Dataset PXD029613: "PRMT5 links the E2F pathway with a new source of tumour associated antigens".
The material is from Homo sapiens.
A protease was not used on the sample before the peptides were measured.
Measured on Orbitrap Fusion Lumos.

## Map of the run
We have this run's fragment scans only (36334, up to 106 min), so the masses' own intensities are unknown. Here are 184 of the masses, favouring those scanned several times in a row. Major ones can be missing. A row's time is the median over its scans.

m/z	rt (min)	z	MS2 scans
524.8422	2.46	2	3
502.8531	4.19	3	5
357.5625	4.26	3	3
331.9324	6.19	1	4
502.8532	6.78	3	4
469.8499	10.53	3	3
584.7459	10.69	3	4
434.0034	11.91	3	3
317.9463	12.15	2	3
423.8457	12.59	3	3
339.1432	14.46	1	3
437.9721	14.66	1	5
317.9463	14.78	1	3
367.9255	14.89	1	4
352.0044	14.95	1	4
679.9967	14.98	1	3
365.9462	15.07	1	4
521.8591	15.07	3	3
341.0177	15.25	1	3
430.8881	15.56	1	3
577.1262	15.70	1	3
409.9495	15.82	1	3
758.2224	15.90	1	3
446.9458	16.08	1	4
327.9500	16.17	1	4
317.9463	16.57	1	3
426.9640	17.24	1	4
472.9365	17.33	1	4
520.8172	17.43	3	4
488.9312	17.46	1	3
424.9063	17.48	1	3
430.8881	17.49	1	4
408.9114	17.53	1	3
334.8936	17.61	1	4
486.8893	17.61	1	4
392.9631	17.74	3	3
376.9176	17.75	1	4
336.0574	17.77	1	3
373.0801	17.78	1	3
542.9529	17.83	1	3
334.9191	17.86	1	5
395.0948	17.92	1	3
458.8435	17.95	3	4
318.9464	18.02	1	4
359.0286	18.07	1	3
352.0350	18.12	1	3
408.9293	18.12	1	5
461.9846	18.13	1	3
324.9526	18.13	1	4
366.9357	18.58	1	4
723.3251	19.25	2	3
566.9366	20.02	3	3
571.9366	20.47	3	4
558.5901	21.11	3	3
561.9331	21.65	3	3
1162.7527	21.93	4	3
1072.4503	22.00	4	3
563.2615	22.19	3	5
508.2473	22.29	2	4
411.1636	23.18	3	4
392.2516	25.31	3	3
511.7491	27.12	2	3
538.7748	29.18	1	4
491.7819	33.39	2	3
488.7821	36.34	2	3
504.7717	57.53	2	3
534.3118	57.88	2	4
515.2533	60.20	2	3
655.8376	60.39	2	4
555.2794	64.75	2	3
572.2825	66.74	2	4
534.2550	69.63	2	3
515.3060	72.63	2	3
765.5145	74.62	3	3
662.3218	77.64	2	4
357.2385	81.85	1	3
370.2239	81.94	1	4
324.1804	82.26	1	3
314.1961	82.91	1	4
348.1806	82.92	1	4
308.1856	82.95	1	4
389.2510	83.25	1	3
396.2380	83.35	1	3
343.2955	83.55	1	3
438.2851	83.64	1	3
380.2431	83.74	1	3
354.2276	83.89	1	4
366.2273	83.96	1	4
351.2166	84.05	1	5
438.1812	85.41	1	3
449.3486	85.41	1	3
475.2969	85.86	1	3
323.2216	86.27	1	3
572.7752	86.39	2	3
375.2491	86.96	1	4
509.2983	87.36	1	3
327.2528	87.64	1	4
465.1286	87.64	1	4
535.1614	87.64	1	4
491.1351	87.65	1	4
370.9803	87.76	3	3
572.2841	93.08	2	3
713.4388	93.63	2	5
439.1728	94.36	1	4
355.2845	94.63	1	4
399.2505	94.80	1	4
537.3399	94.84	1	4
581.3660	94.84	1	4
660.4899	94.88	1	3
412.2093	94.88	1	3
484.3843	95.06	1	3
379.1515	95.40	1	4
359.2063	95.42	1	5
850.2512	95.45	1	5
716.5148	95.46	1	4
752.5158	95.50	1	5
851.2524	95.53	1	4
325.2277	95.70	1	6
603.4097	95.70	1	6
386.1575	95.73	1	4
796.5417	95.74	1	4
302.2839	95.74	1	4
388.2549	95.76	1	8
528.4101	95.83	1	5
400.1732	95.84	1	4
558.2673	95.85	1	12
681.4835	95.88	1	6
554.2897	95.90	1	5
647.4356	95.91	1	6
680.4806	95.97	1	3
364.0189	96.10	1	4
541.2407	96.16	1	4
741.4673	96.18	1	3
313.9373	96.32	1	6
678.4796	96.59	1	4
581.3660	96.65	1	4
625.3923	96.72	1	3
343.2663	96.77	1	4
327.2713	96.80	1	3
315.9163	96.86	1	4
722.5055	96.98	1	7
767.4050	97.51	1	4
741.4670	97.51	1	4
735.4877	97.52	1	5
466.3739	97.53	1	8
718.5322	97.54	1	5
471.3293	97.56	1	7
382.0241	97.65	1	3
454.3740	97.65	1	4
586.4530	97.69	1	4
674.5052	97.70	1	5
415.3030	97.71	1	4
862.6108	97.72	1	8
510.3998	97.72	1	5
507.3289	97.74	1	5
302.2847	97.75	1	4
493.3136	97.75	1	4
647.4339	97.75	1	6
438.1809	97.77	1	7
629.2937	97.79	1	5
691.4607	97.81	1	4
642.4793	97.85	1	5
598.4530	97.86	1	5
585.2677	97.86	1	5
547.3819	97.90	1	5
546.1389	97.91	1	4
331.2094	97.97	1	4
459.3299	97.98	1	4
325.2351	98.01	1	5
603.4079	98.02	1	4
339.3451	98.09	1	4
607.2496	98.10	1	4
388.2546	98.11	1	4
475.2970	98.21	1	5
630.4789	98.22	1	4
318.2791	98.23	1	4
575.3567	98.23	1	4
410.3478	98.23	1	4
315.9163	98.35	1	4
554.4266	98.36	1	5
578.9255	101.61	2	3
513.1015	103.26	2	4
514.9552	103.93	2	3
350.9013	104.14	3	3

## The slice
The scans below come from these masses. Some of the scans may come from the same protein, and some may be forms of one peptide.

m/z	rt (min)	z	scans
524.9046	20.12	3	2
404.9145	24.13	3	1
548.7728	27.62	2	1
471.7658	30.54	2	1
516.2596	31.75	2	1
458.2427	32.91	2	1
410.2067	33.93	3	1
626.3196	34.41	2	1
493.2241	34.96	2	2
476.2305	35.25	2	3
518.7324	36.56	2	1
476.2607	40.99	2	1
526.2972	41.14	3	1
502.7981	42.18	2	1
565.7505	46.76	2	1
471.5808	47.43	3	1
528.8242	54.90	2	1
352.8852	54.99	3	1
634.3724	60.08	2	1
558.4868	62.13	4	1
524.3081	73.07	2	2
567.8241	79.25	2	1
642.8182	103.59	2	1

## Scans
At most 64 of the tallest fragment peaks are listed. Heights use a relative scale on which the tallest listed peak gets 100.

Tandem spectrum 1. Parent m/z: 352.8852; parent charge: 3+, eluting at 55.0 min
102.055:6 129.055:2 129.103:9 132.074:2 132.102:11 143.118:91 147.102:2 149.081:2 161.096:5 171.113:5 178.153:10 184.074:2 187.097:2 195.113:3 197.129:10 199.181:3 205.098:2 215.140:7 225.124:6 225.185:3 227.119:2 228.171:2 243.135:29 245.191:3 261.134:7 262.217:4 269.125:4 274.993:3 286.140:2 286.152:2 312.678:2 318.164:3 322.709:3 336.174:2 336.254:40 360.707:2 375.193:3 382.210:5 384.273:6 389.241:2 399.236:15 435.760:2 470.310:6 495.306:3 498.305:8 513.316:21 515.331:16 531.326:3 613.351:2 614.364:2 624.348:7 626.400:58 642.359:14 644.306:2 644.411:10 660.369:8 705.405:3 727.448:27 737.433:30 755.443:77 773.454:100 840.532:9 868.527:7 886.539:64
Leading candidate: GLLERVKEL
Assignment confidence: 0.98
Lower-ranked matches: nothing close
Assigned peaks:
- y1, 132.102
- y3, 389.241
- y5, 644.411
- y5^2, 322.709
- y6, 773.454
- y7, 886.539
- b2, 171.113
- y2-H2O, 243.135
- y5-H2O, 626.400
- y6-H2O, 755.443
- y7-H2O, 868.527
- a2, 143.118
- int(VK), 228.171
- int(ER), 286.152
- int(RVK), 384.273
- int(LER), 399.236
- int(LERV), 498.305
- int(ERVK), 513.316
- E immonium, 102.055

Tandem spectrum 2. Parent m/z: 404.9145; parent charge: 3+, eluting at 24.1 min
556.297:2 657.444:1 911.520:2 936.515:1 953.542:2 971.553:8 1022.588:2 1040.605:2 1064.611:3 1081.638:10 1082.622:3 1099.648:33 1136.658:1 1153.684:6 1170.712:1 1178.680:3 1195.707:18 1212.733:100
Leading candidate: RRNEQIRKL
Assignment confidence: 0.90
Lower-ranked matches: nothing close
Assigned peaks:
- y5, 657.444
- b4, 556.297
- b7, 953.542
- b8, 1081.638
- b7-NH3, 936.515
- b8-NH3, 1064.611
- prec, 1212.733

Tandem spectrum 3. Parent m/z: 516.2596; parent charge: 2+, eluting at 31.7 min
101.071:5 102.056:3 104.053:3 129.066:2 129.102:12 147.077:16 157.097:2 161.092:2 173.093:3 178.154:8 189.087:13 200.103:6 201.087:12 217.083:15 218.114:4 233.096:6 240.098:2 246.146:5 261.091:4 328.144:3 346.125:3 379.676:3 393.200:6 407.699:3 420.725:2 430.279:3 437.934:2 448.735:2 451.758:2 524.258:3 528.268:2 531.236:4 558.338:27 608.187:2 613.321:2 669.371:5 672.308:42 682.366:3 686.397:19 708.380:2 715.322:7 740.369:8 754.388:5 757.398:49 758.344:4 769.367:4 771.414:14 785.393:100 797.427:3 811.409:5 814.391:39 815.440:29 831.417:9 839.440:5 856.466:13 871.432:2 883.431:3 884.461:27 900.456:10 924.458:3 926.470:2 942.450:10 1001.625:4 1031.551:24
Leading candidate: SEEQGARLAA
Assignment confidence: 0.99
Lower-ranked matches: nothing close
Assigned peaks:
- y2, 161.092
- y4, 430.279
- y6, 558.338
- y7, 686.397
- y8, 815.440
- b2, 217.083
- b3, 346.125
- b7, 758.344
- b7^2, 379.676
- b8, 871.432
- y7-NH3, 669.371
- y8-H2O, 797.427
- y9-H2O, 926.470
- b9-H2O, 924.458
- a2, 189.087
- Q immonium, 101.071
- E immonium, 102.056
Probably co-isolated: MENRPSVQA [z=2] - y2 218.114, b2 261.091, b4 531.236, b6 715.322, y7 771.414, b7 814.391, y8 900.456, b8 942.450

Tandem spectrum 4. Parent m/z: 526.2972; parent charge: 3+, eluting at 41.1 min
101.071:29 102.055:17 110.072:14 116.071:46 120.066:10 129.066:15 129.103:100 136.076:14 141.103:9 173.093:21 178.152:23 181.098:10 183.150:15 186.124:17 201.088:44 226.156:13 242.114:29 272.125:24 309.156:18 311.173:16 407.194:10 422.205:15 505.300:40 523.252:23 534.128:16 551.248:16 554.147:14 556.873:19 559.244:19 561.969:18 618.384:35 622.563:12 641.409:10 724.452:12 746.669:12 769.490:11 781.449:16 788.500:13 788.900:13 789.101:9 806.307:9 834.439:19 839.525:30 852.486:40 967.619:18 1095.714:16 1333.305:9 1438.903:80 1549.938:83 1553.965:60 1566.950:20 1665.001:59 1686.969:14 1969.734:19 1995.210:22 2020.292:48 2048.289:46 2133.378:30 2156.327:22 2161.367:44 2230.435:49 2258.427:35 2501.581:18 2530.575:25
Leading candidate: none found

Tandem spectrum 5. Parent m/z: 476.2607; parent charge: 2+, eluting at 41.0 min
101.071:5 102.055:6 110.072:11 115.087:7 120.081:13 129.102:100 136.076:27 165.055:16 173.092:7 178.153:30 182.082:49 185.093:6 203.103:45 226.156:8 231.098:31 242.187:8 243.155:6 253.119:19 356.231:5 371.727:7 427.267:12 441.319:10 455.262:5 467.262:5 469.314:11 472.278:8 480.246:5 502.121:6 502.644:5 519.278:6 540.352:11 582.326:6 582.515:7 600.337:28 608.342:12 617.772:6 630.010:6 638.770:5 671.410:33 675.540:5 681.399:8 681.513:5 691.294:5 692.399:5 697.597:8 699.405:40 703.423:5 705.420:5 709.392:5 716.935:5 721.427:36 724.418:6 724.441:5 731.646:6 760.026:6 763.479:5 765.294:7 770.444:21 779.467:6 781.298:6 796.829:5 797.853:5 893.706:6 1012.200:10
Leading candidate: TELKQVAY
Assignment confidence: 0.99
Lower-ranked matches: nothing close
Assigned peaks:
- y1, 182.082
- y2, 253.119
- y4, 480.246
- y5, 608.342
- y6, 721.427
- b2, 231.098
- b4, 472.278
- b5, 600.337
- b6, 699.405
- b7, 770.444
- b5-H2O, 582.326
- b6-H2O, 681.399
- a2, 203.103
- a6, 671.410
- prec-H2O^2, 467.262
- int(LK), 242.187
- int(KQV), 356.231
- int(KQVA), 427.267
- int(LKQV), 469.314
- Q immonium, 101.071
- E immonium, 102.055
- Y immonium, 136.076

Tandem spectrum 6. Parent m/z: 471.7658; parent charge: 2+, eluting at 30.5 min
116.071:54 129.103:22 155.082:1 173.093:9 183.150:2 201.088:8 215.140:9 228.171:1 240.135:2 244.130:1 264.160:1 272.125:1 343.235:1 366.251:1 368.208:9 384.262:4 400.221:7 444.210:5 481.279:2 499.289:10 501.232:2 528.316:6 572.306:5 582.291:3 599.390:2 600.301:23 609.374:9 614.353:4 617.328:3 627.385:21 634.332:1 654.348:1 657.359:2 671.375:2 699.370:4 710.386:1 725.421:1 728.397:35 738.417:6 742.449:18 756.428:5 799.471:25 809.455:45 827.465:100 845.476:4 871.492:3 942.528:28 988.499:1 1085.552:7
Leading candidate: AEKDGVKVP
Assignment confidence: 0.99
Lower-ranked matches: nothing close
Assigned peaks:
- y1, 116.071
- y2, 215.140
- y3, 343.235
- y6, 614.353
- y7, 742.449
- y8, 871.492
- b2, 201.088
- b4, 444.210
- b5, 501.232
- b6, 600.301
- b7, 728.397
- b8, 827.465
- y7-NH3, 725.421
- b6-H2O, 582.291
- b7-H2O, 710.386
- b8-H2O, 809.455
- a2, 173.093
- a6, 572.306
- a8, 799.471
- prec, 942.528
- int(VK), 228.171
- int(KD), 244.130
- int(DGV), 272.125
- int(GVKV), 384.262
- int(KDGV), 400.221

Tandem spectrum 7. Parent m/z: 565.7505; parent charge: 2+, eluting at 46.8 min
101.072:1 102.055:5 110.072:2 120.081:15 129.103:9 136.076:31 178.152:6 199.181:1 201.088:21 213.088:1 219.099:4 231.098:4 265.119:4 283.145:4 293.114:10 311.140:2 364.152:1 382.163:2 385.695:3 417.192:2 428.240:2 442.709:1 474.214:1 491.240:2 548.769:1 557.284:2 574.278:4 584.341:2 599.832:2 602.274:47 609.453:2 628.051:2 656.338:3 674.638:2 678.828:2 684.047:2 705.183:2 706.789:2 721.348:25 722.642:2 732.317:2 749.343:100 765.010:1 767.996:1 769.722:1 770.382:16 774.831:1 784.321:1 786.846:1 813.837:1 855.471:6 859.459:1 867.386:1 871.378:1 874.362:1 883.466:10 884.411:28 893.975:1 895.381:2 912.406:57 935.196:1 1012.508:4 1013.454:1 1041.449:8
Leading candidate: REMGQFYEA
Assignment confidence: 0.99
Lower-ranked matches: nothing close
Assigned peaks:
- y2, 219.099
- y3, 382.163
- b3, 417.192
- b4, 474.214
- b5, 602.274
- b6, 749.343
- b7, 912.406
- b8, 1041.449
- y2-H2O, 201.088
- y3-H2O, 364.152
- b6-NH3, 732.317
- b7-NH3, 895.381
- a5, 574.278
- a6, 721.348
- a7, 884.411
- a8, 1013.454
- int(YE-CO), 265.119
- int(FY-CO), 283.145
- int(YE), 293.114
- int(FY), 311.140
- Q immonium, 101.072
- E immonium, 102.055
- F immonium, 120.081
- Y immonium, 136.076

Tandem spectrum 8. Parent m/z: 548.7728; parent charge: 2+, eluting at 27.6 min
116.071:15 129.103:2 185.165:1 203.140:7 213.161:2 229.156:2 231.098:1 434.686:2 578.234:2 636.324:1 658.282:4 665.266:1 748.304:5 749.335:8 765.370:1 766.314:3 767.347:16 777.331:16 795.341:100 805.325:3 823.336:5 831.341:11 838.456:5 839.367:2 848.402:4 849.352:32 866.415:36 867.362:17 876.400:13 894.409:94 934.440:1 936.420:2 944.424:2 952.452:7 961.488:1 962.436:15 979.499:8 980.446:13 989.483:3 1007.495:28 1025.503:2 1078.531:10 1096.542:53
Leading candidate: EEQRDHVIA
Assignment confidence: 0.99
Lower-ranked matches: nothing close
Assigned peaks:
- y2, 203.140
- y7, 838.456
- b5, 658.282
- b6, 795.341
- b7, 894.409
- b8, 1007.495
- b6-H2O, 777.331
- b7-H2O, 876.400
- b8-H2O, 989.483
- a2, 231.098
- a6, 767.347
- a7, 866.415
- a8, 979.499
- prec, 1096.542
- int(VI-CO), 185.165
- int(VI), 213.161

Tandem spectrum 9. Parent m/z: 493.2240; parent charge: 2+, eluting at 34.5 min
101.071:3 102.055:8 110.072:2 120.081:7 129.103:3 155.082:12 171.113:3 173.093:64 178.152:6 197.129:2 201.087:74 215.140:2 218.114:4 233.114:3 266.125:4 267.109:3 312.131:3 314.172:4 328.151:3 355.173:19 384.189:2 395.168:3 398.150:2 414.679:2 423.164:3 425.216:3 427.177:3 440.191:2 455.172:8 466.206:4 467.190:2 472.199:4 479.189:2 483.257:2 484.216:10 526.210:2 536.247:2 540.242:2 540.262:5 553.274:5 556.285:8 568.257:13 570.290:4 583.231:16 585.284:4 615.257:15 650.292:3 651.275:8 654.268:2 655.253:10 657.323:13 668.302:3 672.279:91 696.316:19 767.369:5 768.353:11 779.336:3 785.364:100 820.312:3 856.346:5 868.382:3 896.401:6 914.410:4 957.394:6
Leading candidate: AELGMEHQA
Assignment confidence: 0.99
Lower-ranked matches: nothing close
Assigned peaks:
- y2, 218.114
- y3, 355.173
- y4, 484.216
- y5, 615.257
- y6, 672.279
- y7, 785.364
- y8, 914.410
- b2, 201.087
- b3, 314.172
- b8, 896.401
- y4-H2O, 466.206
- y4-NH3, 467.190
- y6-H2O, 654.268
- y6-NH3, 655.253
- b8-NH3^2, 440.191
- a2, 173.093
- int(LG), 171.113
- int(HQ), 266.125
- int(EH), 267.109
- int(EHQ), 395.168
- int(MEH), 398.150
- int(GMEH), 455.172
- int(MEHQ), 526.210
- Q immonium, 101.071
- E immonium, 102.055
- H immonium, 110.072
Probably co-isolated: AEQSSHIDV [z=2] - y2 233.114, y4 483.257, y5 570.290, y6 657.323, b8 868.382

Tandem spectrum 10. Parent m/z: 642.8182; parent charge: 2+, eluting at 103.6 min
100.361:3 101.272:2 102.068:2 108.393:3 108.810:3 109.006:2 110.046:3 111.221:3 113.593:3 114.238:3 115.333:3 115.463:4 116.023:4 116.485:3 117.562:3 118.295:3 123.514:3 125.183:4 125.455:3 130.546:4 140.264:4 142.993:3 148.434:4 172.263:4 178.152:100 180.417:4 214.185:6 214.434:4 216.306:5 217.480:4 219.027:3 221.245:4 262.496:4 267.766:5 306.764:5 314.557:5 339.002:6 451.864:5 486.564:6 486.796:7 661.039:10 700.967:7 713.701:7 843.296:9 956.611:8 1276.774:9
Leading candidate: no peptide assigned

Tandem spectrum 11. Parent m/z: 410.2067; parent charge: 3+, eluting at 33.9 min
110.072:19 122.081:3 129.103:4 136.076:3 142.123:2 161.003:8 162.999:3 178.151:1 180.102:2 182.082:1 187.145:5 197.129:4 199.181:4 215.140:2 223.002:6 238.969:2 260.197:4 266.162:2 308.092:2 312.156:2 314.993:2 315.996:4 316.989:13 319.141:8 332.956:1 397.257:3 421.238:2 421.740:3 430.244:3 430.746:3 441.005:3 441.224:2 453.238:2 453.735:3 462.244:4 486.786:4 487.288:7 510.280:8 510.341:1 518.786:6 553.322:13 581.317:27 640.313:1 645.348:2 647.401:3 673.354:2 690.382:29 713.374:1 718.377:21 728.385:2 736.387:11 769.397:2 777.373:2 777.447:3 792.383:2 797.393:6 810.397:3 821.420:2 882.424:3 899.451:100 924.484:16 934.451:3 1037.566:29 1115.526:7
Leading candidate: LTDPRGAQAHY
Assignment confidence: 0.90
Lower-ranked matches: nothing close
Assigned peaks:
- y1, 182.082
- y2, 319.141
- y8, 899.451
- y10, 1115.526
- b2, 215.140
- y8-NH3, 882.424
- b2-H2O, 197.129
- b3-H2O, 312.156
- a2, 187.145
- int(PRGAQ), 510.280
- int(PRGAQA), 581.317
- H immonium, 110.072
- Y immonium, 136.076

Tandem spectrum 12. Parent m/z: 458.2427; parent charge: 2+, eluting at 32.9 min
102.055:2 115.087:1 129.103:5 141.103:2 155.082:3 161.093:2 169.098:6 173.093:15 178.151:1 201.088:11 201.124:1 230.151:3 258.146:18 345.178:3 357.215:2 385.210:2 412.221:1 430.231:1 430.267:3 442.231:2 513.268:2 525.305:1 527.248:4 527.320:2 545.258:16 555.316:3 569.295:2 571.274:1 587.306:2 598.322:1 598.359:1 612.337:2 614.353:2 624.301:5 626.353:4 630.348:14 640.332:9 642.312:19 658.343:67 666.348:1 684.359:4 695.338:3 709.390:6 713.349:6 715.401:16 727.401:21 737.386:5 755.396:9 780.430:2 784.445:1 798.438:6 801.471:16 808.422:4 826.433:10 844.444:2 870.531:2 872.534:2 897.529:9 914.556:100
Leading candidate: AETKDIPAA
Assignment confidence: 0.99
Lower-ranked matches: nothing close
Assigned peaks:
- y2, 161.093
- y3, 258.146
- y6, 614.353
- y7, 715.401
- y8, 844.444
- b2, 201.088
- b4, 430.231
- b5, 545.258
- b6, 658.343
- b7, 755.396
- b8, 826.433
- b4-H2O, 412.221
- b5-H2O, 527.248
- b6-H2O, 640.332
- b7-H2O, 737.386
- b8-H2O, 808.422
- a2, 173.093
- a6, 630.348
- a7, 727.401
- a8, 798.438
- int(PA-CO), 141.103
- int(PA), 169.098
- int(TK), 230.151
- int(TKD), 345.178
- int(KDI), 357.215
- E immonium, 102.055

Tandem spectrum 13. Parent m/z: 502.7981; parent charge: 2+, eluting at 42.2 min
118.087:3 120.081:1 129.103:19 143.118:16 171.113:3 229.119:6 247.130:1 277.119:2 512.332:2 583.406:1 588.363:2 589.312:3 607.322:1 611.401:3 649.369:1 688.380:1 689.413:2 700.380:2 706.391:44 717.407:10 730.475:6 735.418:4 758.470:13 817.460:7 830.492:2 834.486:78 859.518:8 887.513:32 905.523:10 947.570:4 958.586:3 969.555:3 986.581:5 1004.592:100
Leading candidate: GLKGRVFEV
Assignment confidence: 0.99
Lower-ranked matches: nothing close
Assigned peaks:
- y1, 118.087
- y2, 247.130
- y5, 649.369
- y6, 706.391
- y7, 834.486
- y8, 947.570
- b2, 171.113
- b5, 512.332
- b6, 611.401
- b7, 758.470
- b8, 887.513
- y2-H2O, 229.119
- y6-H2O, 688.380
- y7-NH3, 817.460
- a2, 143.118
- a6, 583.406
- a7, 730.475
- a8, 859.518
- prec, 1004.592
- int(FE), 277.119
- F immonium, 120.081

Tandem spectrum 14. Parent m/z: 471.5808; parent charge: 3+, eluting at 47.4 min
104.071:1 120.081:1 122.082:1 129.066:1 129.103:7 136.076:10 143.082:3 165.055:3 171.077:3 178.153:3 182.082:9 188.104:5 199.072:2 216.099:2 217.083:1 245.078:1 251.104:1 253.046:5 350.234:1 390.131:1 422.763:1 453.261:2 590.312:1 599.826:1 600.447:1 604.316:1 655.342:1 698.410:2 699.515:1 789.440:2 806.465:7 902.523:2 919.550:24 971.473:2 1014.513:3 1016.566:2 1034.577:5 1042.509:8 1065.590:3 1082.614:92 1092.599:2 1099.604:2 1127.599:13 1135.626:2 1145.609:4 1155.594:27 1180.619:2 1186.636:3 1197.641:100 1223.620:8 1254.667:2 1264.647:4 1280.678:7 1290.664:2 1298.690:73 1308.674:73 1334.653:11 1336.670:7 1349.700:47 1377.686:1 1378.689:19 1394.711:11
Leading candidate: NTDYLRQRALY
Assignment confidence: 0.99
Lower-ranked matches: nothing close
Assigned peaks:
- y1, 182.082
- y6, 806.465
- y7, 919.550
- y8, 1082.614
- y9, 1197.641
- y10, 1298.690
- b2, 216.099
- y6-NH3, 789.440
- y7-NH3, 902.523
- y8-NH3, 1065.590
- y9-NH3, 1180.619
- y10-H2O, 1280.678
- b2-NH3, 199.072
- a2, 188.104
- int(TD), 217.083
- Y immonium, 136.076

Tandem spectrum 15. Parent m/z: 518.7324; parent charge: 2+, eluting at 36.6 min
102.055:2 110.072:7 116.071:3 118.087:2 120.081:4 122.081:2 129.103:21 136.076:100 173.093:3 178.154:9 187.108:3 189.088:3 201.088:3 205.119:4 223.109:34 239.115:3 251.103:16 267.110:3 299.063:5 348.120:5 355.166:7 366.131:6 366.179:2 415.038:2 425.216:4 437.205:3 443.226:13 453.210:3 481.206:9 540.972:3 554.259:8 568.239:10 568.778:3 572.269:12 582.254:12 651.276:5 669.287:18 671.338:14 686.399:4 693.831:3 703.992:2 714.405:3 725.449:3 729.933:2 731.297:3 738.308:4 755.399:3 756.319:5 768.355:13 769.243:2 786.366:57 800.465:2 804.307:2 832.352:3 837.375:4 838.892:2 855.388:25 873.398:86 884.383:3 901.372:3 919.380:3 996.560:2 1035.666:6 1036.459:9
Leading candidate: YSDVEHTSV
Assignment confidence: 0.99
Lower-ranked matches: nothing close
Assigned peaks:
- y1, 118.087
- y2, 205.119
- y4, 443.226
- y5, 572.269
- y6, 671.338
- y7, 786.366
- y8, 873.398
- y8^2, 437.205
- b2, 251.103
- b3, 366.131
- b6, 731.297
- b7, 832.352
- b8, 919.380
- y2-H2O, 187.108
- y4-H2O, 425.216
- y5-H2O, 554.259
- y7-H2O, 768.355
- y8-H2O, 855.388
- b3-H2O, 348.120
- b8-H2O, 901.372
- a2, 223.109
- prec, 1036.459
- int(TS), 189.088
- int(HT), 239.115
- int(EH), 267.110
- int(VEH), 366.179
- int(DVEH), 481.206
- E immonium, 102.055
- H immonium, 110.072
- Y immonium, 136.076

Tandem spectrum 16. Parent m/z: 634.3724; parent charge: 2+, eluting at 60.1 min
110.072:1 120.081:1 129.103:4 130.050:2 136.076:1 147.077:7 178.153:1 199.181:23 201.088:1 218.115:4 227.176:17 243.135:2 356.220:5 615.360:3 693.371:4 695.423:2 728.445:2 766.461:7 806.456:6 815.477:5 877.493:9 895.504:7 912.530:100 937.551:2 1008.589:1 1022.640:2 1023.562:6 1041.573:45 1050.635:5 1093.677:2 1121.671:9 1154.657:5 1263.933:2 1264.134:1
Leading candidate: IIEPSLRQLAQ
Assignment confidence: 0.99
Lower-ranked matches: nothing close
Assigned peaks:
- y1, 147.077
- y2, 218.115
- y5, 615.360
- y6, 728.445
- y7, 815.477
- y8, 912.530
- y9, 1041.573
- y10, 1154.657
- b2, 227.176
- b3, 356.220
- b8, 937.551
- b9, 1050.635
- b10, 1121.671
- y1-NH3, 130.050
- y2-NH3, 201.088
- y8-NH3, 895.504
- y9-H2O, 1023.562
- a2, 199.181
- a9, 1022.640
- a10, 1093.677
- int(IE), 243.135
- int(PSLRQL), 695.423

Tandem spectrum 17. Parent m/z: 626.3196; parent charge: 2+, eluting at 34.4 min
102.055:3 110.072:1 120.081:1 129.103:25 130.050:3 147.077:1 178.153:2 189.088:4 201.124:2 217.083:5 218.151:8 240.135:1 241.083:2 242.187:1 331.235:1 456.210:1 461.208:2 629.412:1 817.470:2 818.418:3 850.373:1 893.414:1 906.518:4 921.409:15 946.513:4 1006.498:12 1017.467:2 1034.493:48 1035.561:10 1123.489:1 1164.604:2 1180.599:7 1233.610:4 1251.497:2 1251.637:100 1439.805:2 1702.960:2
Leading candidate: SEENYRAAIKA
Assignment confidence: 0.99
Lower-ranked matches: nothing close
Assigned peaks:
- y2, 218.151
- y3, 331.235
- y6, 629.412
- y8, 906.518
- y9, 1035.561
- y10, 1164.604
- b2, 217.083
- b7, 850.373
- b8, 921.409
- b8^2, 461.208
- b9, 1034.493
- y2-NH3, 201.124
- b9-NH3, 1017.467
- a2, 189.088
- a8, 893.414
- a9, 1006.498
- prec, 1251.637
- E immonium, 102.055

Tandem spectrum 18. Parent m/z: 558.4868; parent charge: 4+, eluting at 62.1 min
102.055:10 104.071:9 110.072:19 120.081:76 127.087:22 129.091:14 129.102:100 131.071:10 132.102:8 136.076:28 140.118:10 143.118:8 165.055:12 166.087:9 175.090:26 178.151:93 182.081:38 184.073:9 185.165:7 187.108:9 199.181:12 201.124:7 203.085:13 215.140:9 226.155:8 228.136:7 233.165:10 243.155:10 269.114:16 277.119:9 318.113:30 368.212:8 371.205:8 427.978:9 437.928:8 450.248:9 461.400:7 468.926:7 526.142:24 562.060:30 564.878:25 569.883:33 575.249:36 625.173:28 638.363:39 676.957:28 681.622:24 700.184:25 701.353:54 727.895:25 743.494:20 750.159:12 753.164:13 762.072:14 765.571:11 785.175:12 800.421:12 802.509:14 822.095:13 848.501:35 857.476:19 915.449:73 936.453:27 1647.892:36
Leading candidate: unassigned

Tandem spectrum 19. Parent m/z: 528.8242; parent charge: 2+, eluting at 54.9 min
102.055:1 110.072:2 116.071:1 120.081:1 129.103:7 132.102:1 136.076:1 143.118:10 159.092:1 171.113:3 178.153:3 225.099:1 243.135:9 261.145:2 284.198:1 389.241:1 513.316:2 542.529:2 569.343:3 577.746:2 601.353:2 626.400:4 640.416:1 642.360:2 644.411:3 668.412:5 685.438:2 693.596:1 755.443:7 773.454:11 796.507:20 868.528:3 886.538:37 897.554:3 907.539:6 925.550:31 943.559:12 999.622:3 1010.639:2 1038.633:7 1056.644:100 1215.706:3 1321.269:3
Same neutral mass as scan 1, in a different charge state and at about the same time. The peaks in common include that scan's b2, y1, y3, y5, y6 and y7.
Leading candidate: GLLERVKEL
Assignment confidence: 0.99
Lower-ranked matches: nothing close
Assigned peaks:
- y1, 132.102
- y2, 261.145
- y3, 389.241
- y5, 644.411
- y6, 773.454
- y7, 886.538
- y8, 999.622
- b2, 171.113
- b3, 284.198
- b5, 569.343
- b6, 668.412
- b7, 796.507
- b8, 925.550
- y2-H2O, 243.135
- y5-H2O, 626.400
- y6-H2O, 755.443
- y7-H2O, 868.528
- b8-H2O, 907.539
- a2, 143.118
- a6, 640.416
- a8, 897.554
- prec, 1056.644
- int(ERVK), 513.316
- E immonium, 102.055

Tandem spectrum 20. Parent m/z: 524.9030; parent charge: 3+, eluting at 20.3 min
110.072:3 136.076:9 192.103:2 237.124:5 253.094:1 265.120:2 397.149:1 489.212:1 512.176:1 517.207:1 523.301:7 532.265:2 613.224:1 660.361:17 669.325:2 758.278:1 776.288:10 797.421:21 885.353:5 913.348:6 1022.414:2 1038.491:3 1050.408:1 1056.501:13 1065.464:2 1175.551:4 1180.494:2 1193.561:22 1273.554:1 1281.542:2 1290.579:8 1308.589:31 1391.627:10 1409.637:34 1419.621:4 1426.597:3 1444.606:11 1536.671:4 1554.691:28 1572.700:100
Leading candidate: no reliable match

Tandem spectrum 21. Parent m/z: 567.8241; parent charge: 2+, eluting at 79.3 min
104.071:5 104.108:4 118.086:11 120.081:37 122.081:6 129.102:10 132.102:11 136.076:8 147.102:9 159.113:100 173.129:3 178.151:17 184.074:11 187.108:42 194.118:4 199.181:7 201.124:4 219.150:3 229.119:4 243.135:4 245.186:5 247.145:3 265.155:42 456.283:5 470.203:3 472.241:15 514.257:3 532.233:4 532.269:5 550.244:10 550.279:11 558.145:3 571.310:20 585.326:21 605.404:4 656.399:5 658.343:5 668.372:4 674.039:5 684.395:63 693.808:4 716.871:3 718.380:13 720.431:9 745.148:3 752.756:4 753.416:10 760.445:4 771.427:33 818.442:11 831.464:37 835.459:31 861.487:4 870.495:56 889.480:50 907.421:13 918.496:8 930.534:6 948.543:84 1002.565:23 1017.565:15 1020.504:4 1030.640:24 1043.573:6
Leading candidate: SVLDDKLVFV
Assignment confidence: 0.99
Lower-ranked matches: nothing close
Assigned peaks:
- y1, 118.086
- y2, 265.155
- y5, 605.404
- y6, 720.431
- y7, 835.459
- y8, 948.543
- b2, 187.108
- b6, 658.343
- b7, 771.427
- b8, 870.495
- b9, 1017.565
- y2-H2O, 247.145
- y8-H2O, 930.534
- b7-H2O, 753.416
- a2, 159.113
- int(LD-CO), 201.124
- int(LD), 229.119
- int(DKLV), 456.283
- int(LDDK), 472.241
- F immonium, 120.081

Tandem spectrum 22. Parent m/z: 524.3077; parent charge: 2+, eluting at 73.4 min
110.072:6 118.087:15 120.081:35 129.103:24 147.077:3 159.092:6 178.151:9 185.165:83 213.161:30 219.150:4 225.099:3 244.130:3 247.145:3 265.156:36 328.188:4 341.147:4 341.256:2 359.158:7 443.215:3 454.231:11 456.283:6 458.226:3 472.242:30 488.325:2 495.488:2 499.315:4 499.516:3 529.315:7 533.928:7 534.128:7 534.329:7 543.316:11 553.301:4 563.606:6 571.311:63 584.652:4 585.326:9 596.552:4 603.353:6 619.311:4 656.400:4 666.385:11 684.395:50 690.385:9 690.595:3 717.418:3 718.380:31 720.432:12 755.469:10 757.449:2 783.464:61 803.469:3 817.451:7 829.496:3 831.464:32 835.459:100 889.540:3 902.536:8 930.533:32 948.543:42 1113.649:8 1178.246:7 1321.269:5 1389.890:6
Compared with scan 21, the neutral mass is about 87.03 Da lighter. The peaks in common include that scan's y1, y2, y6, y7 and y8. Shifted by that mass: that scan's b6 to 571.311 (b5 here), b7 to 684.395 (b6 here), b8 to 783.464 (b7 here), b9 to 930.533 (b8 here).
Leading candidate: VLDDKLVFV
Assignment confidence: 0.99
Lower-ranked matches: nothing close
Assigned peaks:
- y1, 118.087
- y2, 265.156
- y6, 720.432
- y7, 835.459
- y8, 948.543
- b2, 213.161
- b3, 328.188
- b4, 443.215
- b5, 571.311
- b6, 684.395
- b7, 783.464
- b8, 930.533
- y2-H2O, 247.145
- y7-H2O, 817.451
- b5-H2O, 553.301
- b6-H2O, 666.385
- a2, 185.165
- a5, 543.316
- a6, 656.400
- a7, 755.469
- a8, 902.536
- int(DK), 244.130
- int(KLV), 341.256
- int(DDK), 359.158
- int(DKLV), 456.283
- int(LDDK), 472.242
- int(KLVF), 488.325
- F immonium, 120.081

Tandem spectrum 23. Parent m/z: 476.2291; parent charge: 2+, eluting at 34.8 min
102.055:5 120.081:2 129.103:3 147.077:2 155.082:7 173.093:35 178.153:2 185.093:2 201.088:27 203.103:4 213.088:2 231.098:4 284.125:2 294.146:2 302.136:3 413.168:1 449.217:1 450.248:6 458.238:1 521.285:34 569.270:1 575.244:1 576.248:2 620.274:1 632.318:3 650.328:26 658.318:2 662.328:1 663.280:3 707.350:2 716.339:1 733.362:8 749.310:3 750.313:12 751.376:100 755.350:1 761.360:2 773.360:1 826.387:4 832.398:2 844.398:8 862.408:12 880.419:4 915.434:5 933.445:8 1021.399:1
Leading candidate: AETEARFGA
Assignment confidence: 0.99
Lower-ranked matches: nothing close
Assigned peaks:
- y2, 147.077
- y3, 294.146
- y4, 450.248
- y5, 521.285
- y6, 650.328
- y7, 751.376
- y8, 880.419
- b2, 201.088
- b3, 302.136
- b6, 658.318
- b8, 862.408
- y6-H2O, 632.318
- y7-H2O, 733.362
- b3-H2O, 284.125
- b4-H2O, 413.168
- b8-H2O, 844.398
- a2, 173.093
- int(ET-CO), 203.103
- int(ET-H2O), 213.088
- int(ET), 231.098
- int(TEAR), 458.238
- E immonium, 102.055
- F immonium, 120.081

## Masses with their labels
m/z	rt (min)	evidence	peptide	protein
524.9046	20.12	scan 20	unassigned	-
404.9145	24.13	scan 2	RRNEQIRKL	GOLGA1
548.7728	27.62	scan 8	EEQRDHVIA	GOLGA1
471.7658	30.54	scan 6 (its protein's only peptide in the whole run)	AEKDGVKVP	UBE2R2 (rests on one peptide)
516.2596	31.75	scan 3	SEEQGARLAA	SEMA4C
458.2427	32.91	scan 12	AETKDIPAA	URGCP
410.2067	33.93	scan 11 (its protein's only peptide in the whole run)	LTDPRGAQAHY	SPIRE2 (rests on one peptide)
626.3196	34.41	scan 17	SEENYRAAIKA	ODAD2
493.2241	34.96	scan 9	AELGMEHQA	FARSA
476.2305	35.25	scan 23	AETEARFGA	KRT19 (or a close relative)
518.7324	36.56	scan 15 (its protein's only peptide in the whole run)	YSDVEHTSV	TM2D2 (rests on one peptide)
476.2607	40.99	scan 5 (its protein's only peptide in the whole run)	TELKQVAY	CAP1 (or a close relative) (rests on one peptide)
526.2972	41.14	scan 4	unassigned	-
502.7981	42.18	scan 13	GLKGRVFEV	RPS3A
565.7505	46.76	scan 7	REMGQFYEA	URGCP
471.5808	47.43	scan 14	NTDYLRQRALY	PCM1
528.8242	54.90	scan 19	GLLERVKEL	HDLBP
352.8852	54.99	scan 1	GLLERVKEL	HDLBP
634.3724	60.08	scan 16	IIEPSLRQLAQ	UBA52
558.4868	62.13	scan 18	unassigned	-
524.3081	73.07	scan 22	VLDDKLVFV	ANO6
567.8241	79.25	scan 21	SVLDDKLVFV	ANO6
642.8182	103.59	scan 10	unassigned	-

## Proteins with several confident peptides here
- Scans 2 and 8: 2 peptides of Golgin subfamily A member 1 (GOLGA1, Q92805). These scans cover residues 62-70 and 241-249 of its 767 residues.
- Scans 7 and 12: 2 peptides of Up-regulator of cell proliferation (URGCP, Q8TCY9). These scans cover residues 618-626 and 790-798 of its 931 residues.
- Scans 21 and 22: 2 peptides of Anoctamin-6 (ANO6, Q4KMQ2). These scans cover residues 115-124 of its 910 residues.